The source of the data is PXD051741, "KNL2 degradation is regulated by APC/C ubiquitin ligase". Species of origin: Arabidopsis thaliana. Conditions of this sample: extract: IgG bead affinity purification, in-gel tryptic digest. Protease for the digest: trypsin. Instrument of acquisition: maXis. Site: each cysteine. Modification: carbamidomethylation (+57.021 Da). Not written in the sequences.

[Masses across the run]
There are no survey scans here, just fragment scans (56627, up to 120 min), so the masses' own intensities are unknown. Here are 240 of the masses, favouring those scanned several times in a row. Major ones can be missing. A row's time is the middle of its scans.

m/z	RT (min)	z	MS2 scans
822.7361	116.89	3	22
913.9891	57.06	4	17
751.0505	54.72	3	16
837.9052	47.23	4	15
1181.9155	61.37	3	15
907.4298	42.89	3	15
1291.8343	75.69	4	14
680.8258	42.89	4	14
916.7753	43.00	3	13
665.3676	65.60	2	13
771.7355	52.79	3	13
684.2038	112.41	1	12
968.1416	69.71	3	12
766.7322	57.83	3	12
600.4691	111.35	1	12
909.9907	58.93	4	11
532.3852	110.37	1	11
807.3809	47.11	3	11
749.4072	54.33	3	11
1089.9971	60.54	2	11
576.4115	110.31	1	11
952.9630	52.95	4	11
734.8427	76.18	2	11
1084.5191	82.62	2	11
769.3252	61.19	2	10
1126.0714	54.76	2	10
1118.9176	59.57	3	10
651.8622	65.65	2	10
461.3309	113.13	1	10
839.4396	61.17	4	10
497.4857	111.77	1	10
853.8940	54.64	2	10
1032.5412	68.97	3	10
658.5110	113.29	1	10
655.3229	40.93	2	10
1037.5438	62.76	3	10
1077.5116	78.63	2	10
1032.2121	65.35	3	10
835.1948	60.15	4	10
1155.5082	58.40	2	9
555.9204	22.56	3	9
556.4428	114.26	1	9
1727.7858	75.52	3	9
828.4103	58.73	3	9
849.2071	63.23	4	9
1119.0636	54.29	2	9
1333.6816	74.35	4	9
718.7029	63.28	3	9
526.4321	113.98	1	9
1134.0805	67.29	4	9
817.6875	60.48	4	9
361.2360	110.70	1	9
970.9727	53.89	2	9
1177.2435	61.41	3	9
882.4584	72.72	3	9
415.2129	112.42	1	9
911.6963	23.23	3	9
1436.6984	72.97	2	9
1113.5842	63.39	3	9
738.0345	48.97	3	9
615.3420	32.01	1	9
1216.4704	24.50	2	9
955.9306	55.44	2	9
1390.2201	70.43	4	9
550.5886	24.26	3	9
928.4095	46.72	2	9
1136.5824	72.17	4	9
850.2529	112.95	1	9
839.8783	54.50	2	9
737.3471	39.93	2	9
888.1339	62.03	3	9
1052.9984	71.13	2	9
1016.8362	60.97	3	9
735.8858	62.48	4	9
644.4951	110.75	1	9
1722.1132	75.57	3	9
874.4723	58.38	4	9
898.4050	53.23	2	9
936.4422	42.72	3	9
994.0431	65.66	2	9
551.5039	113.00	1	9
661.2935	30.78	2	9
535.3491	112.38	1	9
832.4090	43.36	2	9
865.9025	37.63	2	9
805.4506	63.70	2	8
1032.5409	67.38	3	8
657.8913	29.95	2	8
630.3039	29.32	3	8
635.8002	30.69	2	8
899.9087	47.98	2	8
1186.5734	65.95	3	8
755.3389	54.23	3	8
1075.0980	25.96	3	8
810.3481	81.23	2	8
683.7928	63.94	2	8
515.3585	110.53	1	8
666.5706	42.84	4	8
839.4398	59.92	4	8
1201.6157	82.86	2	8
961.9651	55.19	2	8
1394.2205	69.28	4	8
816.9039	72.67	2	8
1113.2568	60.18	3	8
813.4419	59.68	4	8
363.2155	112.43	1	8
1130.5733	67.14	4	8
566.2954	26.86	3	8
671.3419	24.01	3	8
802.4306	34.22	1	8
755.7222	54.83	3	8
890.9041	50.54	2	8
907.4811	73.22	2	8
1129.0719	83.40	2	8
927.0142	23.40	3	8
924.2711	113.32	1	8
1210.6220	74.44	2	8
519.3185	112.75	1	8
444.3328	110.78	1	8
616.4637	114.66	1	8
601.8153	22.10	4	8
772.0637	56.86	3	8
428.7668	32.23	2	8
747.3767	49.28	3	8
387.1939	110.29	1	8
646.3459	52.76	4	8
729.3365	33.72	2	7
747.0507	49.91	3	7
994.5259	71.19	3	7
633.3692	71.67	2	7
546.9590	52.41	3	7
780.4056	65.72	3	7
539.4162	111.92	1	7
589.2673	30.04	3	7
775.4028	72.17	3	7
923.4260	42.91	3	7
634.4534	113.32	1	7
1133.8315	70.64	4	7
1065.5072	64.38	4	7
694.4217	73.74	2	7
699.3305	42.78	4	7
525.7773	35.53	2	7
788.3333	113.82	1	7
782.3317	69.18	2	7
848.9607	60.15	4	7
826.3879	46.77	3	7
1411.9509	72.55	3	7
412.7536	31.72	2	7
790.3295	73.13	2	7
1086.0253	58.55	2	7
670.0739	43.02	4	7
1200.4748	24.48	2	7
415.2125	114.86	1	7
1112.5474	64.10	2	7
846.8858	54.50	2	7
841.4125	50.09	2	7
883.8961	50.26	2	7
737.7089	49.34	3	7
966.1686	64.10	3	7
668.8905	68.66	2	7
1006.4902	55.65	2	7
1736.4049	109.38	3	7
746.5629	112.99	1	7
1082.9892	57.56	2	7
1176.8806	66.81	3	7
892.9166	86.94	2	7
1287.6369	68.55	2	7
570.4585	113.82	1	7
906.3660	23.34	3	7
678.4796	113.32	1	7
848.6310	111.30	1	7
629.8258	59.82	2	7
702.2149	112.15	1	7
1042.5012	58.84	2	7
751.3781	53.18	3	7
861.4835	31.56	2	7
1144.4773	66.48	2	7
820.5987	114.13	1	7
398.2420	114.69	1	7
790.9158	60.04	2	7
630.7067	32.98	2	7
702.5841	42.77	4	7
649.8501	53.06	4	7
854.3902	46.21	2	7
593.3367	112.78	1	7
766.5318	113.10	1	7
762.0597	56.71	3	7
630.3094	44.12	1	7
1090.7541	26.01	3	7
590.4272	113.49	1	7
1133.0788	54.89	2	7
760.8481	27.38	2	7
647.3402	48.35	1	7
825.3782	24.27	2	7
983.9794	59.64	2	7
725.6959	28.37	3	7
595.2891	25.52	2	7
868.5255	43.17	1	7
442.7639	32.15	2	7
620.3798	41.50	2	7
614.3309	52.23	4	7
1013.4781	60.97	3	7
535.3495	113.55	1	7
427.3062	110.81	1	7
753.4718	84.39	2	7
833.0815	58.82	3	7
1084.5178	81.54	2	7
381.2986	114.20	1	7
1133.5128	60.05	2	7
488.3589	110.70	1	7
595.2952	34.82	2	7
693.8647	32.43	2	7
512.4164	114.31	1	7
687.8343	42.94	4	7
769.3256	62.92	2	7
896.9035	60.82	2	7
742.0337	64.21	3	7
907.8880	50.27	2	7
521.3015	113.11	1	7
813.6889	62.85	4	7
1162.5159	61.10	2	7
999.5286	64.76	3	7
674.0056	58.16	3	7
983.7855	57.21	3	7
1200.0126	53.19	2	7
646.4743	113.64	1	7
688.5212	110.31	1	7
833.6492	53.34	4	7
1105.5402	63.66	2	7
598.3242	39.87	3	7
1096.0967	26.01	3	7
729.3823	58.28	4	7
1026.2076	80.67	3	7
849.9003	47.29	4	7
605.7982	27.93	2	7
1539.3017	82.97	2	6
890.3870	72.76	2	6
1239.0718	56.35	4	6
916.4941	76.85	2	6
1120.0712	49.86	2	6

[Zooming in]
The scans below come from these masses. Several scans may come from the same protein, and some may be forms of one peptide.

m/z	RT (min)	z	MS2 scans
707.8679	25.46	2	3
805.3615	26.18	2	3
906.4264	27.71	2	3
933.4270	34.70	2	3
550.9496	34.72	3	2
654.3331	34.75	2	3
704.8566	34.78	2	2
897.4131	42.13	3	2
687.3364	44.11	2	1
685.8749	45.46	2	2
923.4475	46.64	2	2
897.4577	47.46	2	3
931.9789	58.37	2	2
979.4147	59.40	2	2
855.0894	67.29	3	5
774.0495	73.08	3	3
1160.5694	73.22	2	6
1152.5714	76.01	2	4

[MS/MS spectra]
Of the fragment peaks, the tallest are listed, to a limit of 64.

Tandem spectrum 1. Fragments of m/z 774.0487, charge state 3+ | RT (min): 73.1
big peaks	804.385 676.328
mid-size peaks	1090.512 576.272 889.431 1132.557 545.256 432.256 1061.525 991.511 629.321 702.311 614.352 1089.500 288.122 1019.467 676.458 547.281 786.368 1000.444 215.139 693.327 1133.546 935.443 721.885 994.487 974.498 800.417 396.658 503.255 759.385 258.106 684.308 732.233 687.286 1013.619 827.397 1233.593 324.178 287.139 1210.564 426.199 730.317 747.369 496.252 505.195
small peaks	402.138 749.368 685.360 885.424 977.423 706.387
Sequence: LDLSM[+15.9949]LEAEAVASGLGAEDLGSR (confidence 0.99)
Source protein: SART-1 family protein DOT2 (DOT2, Q9LFE0)
Peak identities:
y8: 804.385
y6: 676.328
b5: 576.272
b8: 889.431
y12: 1132.557
y4: 432.256
y11: 1061.525
b10: 1089.500
y5: 547.281
y8-18: 786.368
y10: 974.498
internal-GAE: 258.106
y7: 747.369

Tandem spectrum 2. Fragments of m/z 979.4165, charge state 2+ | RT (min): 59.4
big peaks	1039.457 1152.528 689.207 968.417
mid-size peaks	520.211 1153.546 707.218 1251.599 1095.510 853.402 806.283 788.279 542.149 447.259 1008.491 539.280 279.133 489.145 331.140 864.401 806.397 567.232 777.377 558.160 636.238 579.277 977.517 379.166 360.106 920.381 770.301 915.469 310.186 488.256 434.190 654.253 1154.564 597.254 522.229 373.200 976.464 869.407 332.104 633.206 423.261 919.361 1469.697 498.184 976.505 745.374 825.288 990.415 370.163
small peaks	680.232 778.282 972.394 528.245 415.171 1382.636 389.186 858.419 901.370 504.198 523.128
Sequence: DEDESMVLADDAEDLYK (confidence 0.99)
Source protein: SART-1 family protein DOT2 (DOT2, Q9LFE0)
Peak identities:
y9: 1039.457
y10: 1152.528
b6-18: 689.207
y8: 968.417
b6: 707.218
y11: 1251.599
y7: 853.402
b7: 806.283
b7-18: 788.279
b4: 489.145
b5-18: 558.160
b3: 360.106
a3: 332.104
y3: 423.261
b8: 919.361
y13: 1469.697
b9: 990.415
b9-18: 972.394
y12: 1382.636
b8-18: 901.370

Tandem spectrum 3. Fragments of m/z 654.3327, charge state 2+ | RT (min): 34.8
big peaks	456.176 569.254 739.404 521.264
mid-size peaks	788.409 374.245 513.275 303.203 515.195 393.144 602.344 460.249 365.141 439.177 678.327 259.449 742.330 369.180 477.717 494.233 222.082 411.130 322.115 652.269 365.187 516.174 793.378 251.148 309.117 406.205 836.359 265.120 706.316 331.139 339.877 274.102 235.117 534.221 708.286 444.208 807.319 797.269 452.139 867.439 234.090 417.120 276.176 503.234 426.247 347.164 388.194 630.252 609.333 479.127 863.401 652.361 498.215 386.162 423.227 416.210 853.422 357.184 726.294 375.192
Sequence: not identified

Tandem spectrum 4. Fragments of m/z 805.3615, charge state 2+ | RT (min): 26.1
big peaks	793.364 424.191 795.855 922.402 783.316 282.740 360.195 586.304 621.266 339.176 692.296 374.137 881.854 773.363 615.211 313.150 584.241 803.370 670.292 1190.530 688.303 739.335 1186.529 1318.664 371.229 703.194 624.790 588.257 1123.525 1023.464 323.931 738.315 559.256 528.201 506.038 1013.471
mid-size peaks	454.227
Sequence: SAQHYTEAAM[+15.9949]DEIK (confidence 0.90)
Source protein: non-specific serine/threonine protein kinase (AXX17_At3g38670, A0A178VD81)
Peak identities:
y7: 793.364
b4: 424.191
y8: 922.402
precursor-64^2: 773.363
b6-18: 670.292
b6: 688.303
y10: 1186.529
y3-18: 371.229
y9: 1023.464

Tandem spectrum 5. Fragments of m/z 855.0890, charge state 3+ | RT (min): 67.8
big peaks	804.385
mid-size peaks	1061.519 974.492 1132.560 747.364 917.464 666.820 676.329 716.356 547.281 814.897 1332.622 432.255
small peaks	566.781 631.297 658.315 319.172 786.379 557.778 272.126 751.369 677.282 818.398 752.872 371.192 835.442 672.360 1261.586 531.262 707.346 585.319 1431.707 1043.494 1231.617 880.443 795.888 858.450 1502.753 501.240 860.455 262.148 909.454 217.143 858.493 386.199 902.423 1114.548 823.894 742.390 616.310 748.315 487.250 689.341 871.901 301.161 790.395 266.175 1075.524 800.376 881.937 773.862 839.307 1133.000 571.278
Compared with scan 1, this peptide measures about 243.12 Da heavier. Recurring here: scan 1's y4, y5, y6, y7, y8 and y10. Moved by the same mass: that scan's b8 to 1132.560 (b10 here), b10 to 1332.622 (b12 here).
Sequence: DKLDLSM[+15.9949]LEAEAVASGLGAEDLGSR (confidence 0.99)
Source protein: SART-1 family protein DOT2 (DOT2, Q9LFE0)
Peak identities:
y8: 804.385
b9: 1061.519
y10: 974.492
b10: 1132.560
y7: 747.364
y9: 917.464
b12^2: 666.820
y6: 676.329
b13^2: 716.356
y5: 547.281
b16-18^2: 814.897
b12: 1332.622
y4: 432.255
b10^2: 566.781
b11^2: 631.297
y6-18: 658.315
y3: 319.172
y8-18: 786.379
b10-18^2: 557.778
internal-AEA: 272.126
internal-AEAV: 371.192
b6: 672.360
b11: 1261.586
b9^2: 531.262
b13-18^2: 707.346
b5: 585.319
b13: 1431.707
b9-18: 1043.494
y13: 1231.617
b17^2: 880.443
b14: 1502.753
y2: 262.148
b10-18: 1114.548
b16^2: 823.894
y13^2: 616.310
y3-18: 301.161

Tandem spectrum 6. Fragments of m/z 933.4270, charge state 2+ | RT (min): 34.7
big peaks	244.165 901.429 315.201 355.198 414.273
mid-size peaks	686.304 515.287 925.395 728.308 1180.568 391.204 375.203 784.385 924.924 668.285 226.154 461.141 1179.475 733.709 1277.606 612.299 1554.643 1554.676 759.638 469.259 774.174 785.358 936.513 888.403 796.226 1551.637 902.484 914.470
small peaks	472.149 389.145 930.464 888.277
Sequence: KPESEDVFM[+15.9949]EEDVAPK (confidence 0.90)
Source protein: SART-1 family protein DOT2 (DOT2, Q9LFE0)
Peak identities:
y2: 244.165
precursor-64^2: 901.429
y3: 315.201
b3: 355.198
y4: 414.273
b6: 686.304
y10: 1180.568
precursor-17^2: 924.924
b6-18: 668.285
b2: 226.154
b7: 785.358
b13: 1551.637

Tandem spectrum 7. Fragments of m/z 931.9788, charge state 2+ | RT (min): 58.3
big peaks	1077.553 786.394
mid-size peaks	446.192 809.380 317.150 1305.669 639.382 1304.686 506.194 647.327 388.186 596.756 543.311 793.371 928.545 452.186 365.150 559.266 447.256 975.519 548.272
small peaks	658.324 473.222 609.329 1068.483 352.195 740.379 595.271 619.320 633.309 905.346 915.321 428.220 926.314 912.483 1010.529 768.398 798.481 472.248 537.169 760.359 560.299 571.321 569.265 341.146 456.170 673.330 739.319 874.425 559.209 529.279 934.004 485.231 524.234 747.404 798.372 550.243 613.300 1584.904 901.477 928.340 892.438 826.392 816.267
Sequence: SQTEINLPFITADASGAK (confidence 0.65); other (confidence 0.35)
Source protein: Heat shock 70 kDa protein 10, mitochondrial (HSP70-10, Q9LDZ0), if the peptide is right
Peak identities:
y11: 1077.553
b7: 786.394
b4: 446.192
b3: 317.150
y13: 1304.686
b5: 559.266
y6: 548.272
b7-18: 768.398

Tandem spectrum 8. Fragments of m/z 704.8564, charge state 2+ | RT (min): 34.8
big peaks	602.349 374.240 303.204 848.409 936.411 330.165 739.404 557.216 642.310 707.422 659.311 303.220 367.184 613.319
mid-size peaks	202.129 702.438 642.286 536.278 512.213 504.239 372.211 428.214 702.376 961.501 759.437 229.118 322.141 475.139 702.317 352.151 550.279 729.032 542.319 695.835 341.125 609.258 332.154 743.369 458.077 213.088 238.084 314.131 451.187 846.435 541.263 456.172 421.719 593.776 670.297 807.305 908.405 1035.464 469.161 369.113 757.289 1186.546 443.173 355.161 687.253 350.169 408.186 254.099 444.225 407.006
Sequence: TPDENIHEVAVGK (confidence 0.99)
Source protein: SART-1 family protein DOT2 (DOT2, Q9LFE0)
Peak identities:
y6: 602.349
y4: 374.240
y3: 303.204
b8: 936.411
y7: 739.404
b5: 557.216
precursor-18^2: 695.835
b3: 314.131
internal-PDEN: 456.172
b6: 670.297
a8: 908.405
b9: 1035.464
b4: 443.173

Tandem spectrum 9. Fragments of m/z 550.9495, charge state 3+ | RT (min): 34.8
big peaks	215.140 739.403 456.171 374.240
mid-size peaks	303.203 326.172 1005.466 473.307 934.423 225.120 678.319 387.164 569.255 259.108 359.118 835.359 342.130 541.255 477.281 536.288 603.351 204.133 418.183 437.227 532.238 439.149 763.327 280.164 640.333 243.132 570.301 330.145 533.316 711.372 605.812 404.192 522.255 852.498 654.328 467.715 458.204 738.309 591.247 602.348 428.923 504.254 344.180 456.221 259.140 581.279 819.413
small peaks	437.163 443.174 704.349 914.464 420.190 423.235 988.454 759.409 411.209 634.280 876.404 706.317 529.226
Against scan 8, the neutral mass is about 242.13 Da heavier. Shared peaks include scan 8's y3, y4, y6 and y7.
Sequence: EITPDENIHEVAVGK (confidence 0.99)
Source protein: SART-1 family protein DOT2 (DOT2, Q9LFE0)
Peak identities:
a2: 215.140
y7: 739.403
internal-PDEN: 456.171
y4: 374.240
y3: 303.203
b3-18: 326.172
y5: 473.307
b2-18: 225.120
internal-PDENI: 569.255
internal-DEN: 359.118
internal-PDE: 342.130
y2: 204.133
b2: 243.132
y11^2: 605.812
y8: 852.498
y12^2: 654.328
y6: 602.348
b3: 344.180
internal-TPDE: 443.174
internal-PDENIH: 706.317

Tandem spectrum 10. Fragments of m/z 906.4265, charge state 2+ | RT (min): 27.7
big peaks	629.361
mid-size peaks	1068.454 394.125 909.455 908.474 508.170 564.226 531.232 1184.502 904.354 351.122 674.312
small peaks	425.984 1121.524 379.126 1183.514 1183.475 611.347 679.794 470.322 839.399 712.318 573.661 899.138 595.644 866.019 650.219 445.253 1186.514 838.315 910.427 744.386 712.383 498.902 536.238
Sequence: GIYDDKFNDDPGAEKK (confidence 0.90)
Source protein: SART-1 family protein DOT2 (DOT2, Q9LFE0)
Peak identities:
y6: 629.361
b9: 1068.454
internal-YDD: 394.125
b5: 564.226
b6-18: 674.312
b10: 1183.475
y6-18: 611.347
b7: 839.399
y7: 744.386

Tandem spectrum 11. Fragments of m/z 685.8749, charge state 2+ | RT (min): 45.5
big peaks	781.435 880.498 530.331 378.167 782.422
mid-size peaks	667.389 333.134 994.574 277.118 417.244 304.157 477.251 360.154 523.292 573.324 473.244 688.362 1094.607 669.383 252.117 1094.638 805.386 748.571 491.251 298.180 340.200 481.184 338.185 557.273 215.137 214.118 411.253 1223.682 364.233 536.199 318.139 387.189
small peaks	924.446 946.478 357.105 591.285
Sequence: FETLVNHLIER (confidence 0.99)
Source protein: Heat shock 70 kDa protein 10, mitochondrial (HSP70-10, Q9LDZ0)
Peak identities:
y6: 781.435
y7: 880.498
y4: 530.331
b3: 378.167
y5: 667.389
b2: 277.118
y3: 417.244
y2: 304.157
b3-18: 360.154
b4-18: 473.244
y9: 1094.638
b4: 491.251
internal-VN: 214.118
y10: 1223.682
internal-HLI: 364.233

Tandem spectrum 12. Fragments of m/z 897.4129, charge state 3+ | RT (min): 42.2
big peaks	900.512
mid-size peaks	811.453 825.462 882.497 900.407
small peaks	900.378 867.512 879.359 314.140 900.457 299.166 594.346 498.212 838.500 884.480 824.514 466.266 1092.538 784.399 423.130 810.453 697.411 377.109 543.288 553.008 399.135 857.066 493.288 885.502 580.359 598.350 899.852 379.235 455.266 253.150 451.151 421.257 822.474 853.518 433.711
Sequence: no peptide assigned

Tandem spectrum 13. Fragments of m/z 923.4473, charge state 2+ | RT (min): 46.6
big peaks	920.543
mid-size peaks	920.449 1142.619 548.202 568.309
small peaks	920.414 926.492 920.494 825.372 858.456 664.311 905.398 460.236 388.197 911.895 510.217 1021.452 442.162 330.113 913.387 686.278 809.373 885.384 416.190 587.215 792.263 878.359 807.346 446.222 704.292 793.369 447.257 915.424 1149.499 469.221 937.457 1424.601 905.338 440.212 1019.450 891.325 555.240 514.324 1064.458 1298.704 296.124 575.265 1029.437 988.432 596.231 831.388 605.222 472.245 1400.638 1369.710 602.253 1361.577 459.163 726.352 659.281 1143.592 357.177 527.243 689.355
Sequence: EAM[+15.9949]EAGVGNIAIDVSEPK (confidence 0.90)
Source protein: non-specific serine/threonine protein kinase (AXX17_At3g38670, A0A178VD81)
Peak identities:
y11: 1142.619
b5: 548.202
y8: 858.456
y4: 460.236
b3-18: 330.113
b7-18: 686.278
b6-18: 587.215
b7: 704.292
y13: 1298.704
b10: 988.432
b6: 605.222
y14: 1369.710
b4-18: 459.163

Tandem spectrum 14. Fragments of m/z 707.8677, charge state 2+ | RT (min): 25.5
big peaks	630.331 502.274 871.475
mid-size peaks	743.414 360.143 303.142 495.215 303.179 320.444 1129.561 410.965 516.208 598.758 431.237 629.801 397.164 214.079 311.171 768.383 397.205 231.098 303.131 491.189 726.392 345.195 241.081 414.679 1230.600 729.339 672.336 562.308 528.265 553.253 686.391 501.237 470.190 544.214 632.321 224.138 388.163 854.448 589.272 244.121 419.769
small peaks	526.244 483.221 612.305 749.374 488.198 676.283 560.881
Sequence: IATEEQIQAQQR (confidence 0.99)
Source protein: hypothetical protein (AT9943_LOCUS7035, A0A7G2E9Y2)
Peak identities:
y5: 630.331
y4: 502.274
y7: 871.475
y6: 743.414
internal-TEE: 360.143
y2: 303.179
y9: 1129.561
y3: 431.237
b7-17: 768.383
b4-18: 397.205
internal-TE: 231.098
y6-17: 726.392
y10: 1230.600
y7-17: 854.448
b5-18: 526.244
internal-TEEQ: 488.198

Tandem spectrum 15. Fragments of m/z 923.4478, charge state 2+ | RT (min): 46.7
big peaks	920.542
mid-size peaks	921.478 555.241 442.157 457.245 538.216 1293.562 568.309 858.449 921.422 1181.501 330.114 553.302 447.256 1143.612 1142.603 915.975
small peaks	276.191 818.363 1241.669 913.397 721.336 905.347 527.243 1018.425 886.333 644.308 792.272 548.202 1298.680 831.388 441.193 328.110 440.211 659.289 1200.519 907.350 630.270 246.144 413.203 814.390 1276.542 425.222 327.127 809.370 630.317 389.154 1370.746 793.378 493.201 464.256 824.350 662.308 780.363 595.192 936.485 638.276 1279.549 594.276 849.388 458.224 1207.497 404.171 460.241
The same precursor as scan 13 and at about the same time. Recurring here: scan 13's b5, y4, y8, y11 and y13.
Sequence: EAM[+15.9949]EAGVGNIAIDVSEPK (confidence 0.90)
Source protein: non-specific serine/threonine protein kinase (AXX17_At3g38670, A0A178VD81)
Peak identities:
y8: 858.449
b3-18: 330.114
y11 isotope: 1143.612
y11: 1142.603
y12: 1241.669
b5: 548.202
y13: 1298.680
y16-18^2: 814.390
y4: 460.241

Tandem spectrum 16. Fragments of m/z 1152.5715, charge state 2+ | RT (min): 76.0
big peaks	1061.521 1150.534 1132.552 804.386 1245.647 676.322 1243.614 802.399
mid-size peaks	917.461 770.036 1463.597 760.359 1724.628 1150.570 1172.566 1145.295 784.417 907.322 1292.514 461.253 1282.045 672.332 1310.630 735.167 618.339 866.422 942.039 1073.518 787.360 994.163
Compared with scan 1, this peptide measures about 16.00 Da lighter. The peaks in common include that scan's y6, y8, y11 and y12. Moved by the same mass: that scan's b10 to 1073.518.
Sequence: LDLSMLEAEAVASGLGAEDLGSR (confidence 0.90)
Source protein: SART-1 family protein DOT2 (DOT2, Q9LFE0)
Peak identities:
y11: 1061.521
y12: 1132.552
y8: 804.386
y6: 676.322
b12: 1243.614
b7: 802.399
y9: 917.461
b11: 1172.566
b10: 1073.518
y8-17: 787.360

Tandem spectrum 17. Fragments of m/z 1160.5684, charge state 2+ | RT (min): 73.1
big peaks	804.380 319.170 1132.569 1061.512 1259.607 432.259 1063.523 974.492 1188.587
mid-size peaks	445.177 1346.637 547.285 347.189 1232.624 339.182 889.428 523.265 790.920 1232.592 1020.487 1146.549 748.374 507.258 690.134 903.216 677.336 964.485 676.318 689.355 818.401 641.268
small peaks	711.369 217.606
Same neutral mass as scan 1, in a different charge state and at about the same time. Recurring here: scan 1's b8, y4, y5, y6, y8, y10, y11 and y12.
Sequence: LDLSM[+15.9949]LEAEAVASGLGAEDLGSR (confidence 0.99)
Source protein: SART-1 family protein DOT2 (DOT2, Q9LFE0)
Peak identities:
y8: 804.380
y3: 319.170
y12: 1132.569
y11: 1061.512
b12: 1259.607
y4: 432.259
y10: 974.492
b11: 1188.587
b13: 1346.637
y5: 547.285
b8: 889.428
y6: 676.318
b6: 689.355
b7: 818.401

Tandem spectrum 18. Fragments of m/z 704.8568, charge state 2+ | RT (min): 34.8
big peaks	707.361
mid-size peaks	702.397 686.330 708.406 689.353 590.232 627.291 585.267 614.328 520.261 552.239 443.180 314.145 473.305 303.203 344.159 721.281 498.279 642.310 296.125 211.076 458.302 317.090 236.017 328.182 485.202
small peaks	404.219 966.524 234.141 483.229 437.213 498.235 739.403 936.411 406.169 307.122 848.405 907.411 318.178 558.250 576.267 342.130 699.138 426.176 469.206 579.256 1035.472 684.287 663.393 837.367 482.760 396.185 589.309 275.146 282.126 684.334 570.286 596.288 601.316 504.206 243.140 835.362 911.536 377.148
Same precursor as scan 8 and at about the same time. Shared peaks include scan 8's b4, b8, b9, y3 and y7.
Sequence: TPDENIHEVAVGK (confidence 0.55); other (confidence 0.45)
Source protein: SART-1 family protein DOT2 (DOT2, Q9LFE0), if the peptide is right
Peak identities:
b4: 443.180
y5: 473.305
y3: 303.203
b3-18: 296.125
y9: 966.524
y7: 739.403
b8: 936.411
b9: 1035.472

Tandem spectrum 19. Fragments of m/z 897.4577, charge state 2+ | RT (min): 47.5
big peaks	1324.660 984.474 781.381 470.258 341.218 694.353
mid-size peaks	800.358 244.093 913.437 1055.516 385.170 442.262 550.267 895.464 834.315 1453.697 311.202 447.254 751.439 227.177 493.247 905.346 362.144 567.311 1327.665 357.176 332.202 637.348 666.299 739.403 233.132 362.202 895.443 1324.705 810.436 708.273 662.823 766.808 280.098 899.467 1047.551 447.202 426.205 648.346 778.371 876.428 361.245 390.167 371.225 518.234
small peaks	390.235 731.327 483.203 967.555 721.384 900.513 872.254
Sequence: IINEPTAAALSYGMTNK (confidence 0.99)
Source protein: Heat shock 70 kDa protein 10, mitochondrial (HSP70-10, Q9LDZ0)
Peak identities:
y13: 1324.660
y9: 984.474
b4: 470.258
b3: 341.218
y7: 800.358
internal-NE: 244.093
y8: 913.437
y10: 1055.516
a4: 442.262
y5: 550.267
y14: 1453.697
b2: 227.177
y4: 493.247
b5: 567.311
internal-INE: 357.176
b7: 739.403
y3: 362.202
y8-18: 895.443
b8: 810.436
y13^2: 662.823
b7-18: 721.384

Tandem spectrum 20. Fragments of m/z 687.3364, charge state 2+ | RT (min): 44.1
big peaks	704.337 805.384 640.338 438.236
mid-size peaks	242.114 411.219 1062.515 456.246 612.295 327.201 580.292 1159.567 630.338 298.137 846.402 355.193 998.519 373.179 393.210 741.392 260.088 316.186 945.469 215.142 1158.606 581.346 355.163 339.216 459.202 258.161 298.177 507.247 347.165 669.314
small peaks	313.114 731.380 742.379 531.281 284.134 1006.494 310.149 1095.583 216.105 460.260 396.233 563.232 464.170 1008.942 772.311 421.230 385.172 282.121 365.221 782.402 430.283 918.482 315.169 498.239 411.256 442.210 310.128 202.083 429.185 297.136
Sequence: DVPGSLTPM[+15.9949]LGDR (confidence 0.90)
Source protein: SART-1 family protein DOT2 (DOT2, Q9LFE0)
Peak identities:
y6: 704.337
y7: 805.384
y6-64: 640.338
internal-PGS: 242.114
y10: 1062.515
internal-PGSLT: 456.246
y11^2: 580.292
y11: 1159.567
y10-64: 998.519
y3: 347.165
y11-64: 1095.583
y4: 460.260
y8: 918.482

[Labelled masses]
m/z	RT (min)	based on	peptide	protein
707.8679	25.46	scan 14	IATEEQIQAQQR	hypothetical protein (A0A7G2E9Y2)
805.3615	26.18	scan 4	SAQHYTEAAM[+15.9949]DEIK	non-specific serine/threonine protein kinase (A0A178VD81)
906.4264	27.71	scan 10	GIYDDKFNDDPGAEKK	DOT2
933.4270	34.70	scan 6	KPESEDVFM[+15.9949]EEDVAPK	DOT2
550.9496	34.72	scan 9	EITPDENIHEVAVGK	DOT2
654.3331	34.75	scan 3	unknown	-
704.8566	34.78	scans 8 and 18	TPDENIHEVAVGK	DOT2
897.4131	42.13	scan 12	unknown	-
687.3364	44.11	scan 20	DVPGSLTPM[+15.9949]LGDR	DOT2
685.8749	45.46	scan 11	FETLVNHLIER	HSP70-10
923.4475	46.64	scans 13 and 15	EAM[+15.9949]EAGVGNIAIDVSEPK	non-specific serine/threonine protein kinase (A0A178VD81)
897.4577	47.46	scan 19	IINEPTAAALSYGMTNK	HSP70-10
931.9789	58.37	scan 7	SQTEINLPFITADASGAK (uncertain)	HSP70-10, if the peptide is right
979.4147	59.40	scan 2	DEDESMVLADDAEDLYK	DOT2
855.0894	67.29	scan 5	DKLDLSM[+15.9949]LEAEAVASGLGAEDLGSR	DOT2
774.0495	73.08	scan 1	LDLSM[+15.9949]LEAEAVASGLGAEDLGSR	DOT2
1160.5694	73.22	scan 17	LDLSM[+15.9949]LEAEAVASGLGAEDLGSR	DOT2
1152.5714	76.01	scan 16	LDLSMLEAEAVASGLGAEDLGSR	DOT2

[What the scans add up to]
- Scans 1, 2, 5, 6, 8, 9, 10, 16, 17 and 20: 8 peptides of SART-1 family protein DOT2 (DOT2, Q9LFE0). These scans cover residues 310-325, 405-429, 478-494, 564-579, 611-625 and 782-794 of its 820 residues. Scan 18 may belong here too.
- Scans 4, 13 and 15: 2 peptides of non-specific serine/threonine protein kinase (AXX17_At3g38670, A0A178VD81). These scans cover residues 78-91 and 517-534 of its 549 residues.
- Scans 11 and 19: 2 peptides of Heat shock 70 kDa protein 10, mitochondrial (HSP70-10, Q9LDZ0). These scans cover residues 223-239 and 354-364 of its 682 residues. Scan 7 may belong here too.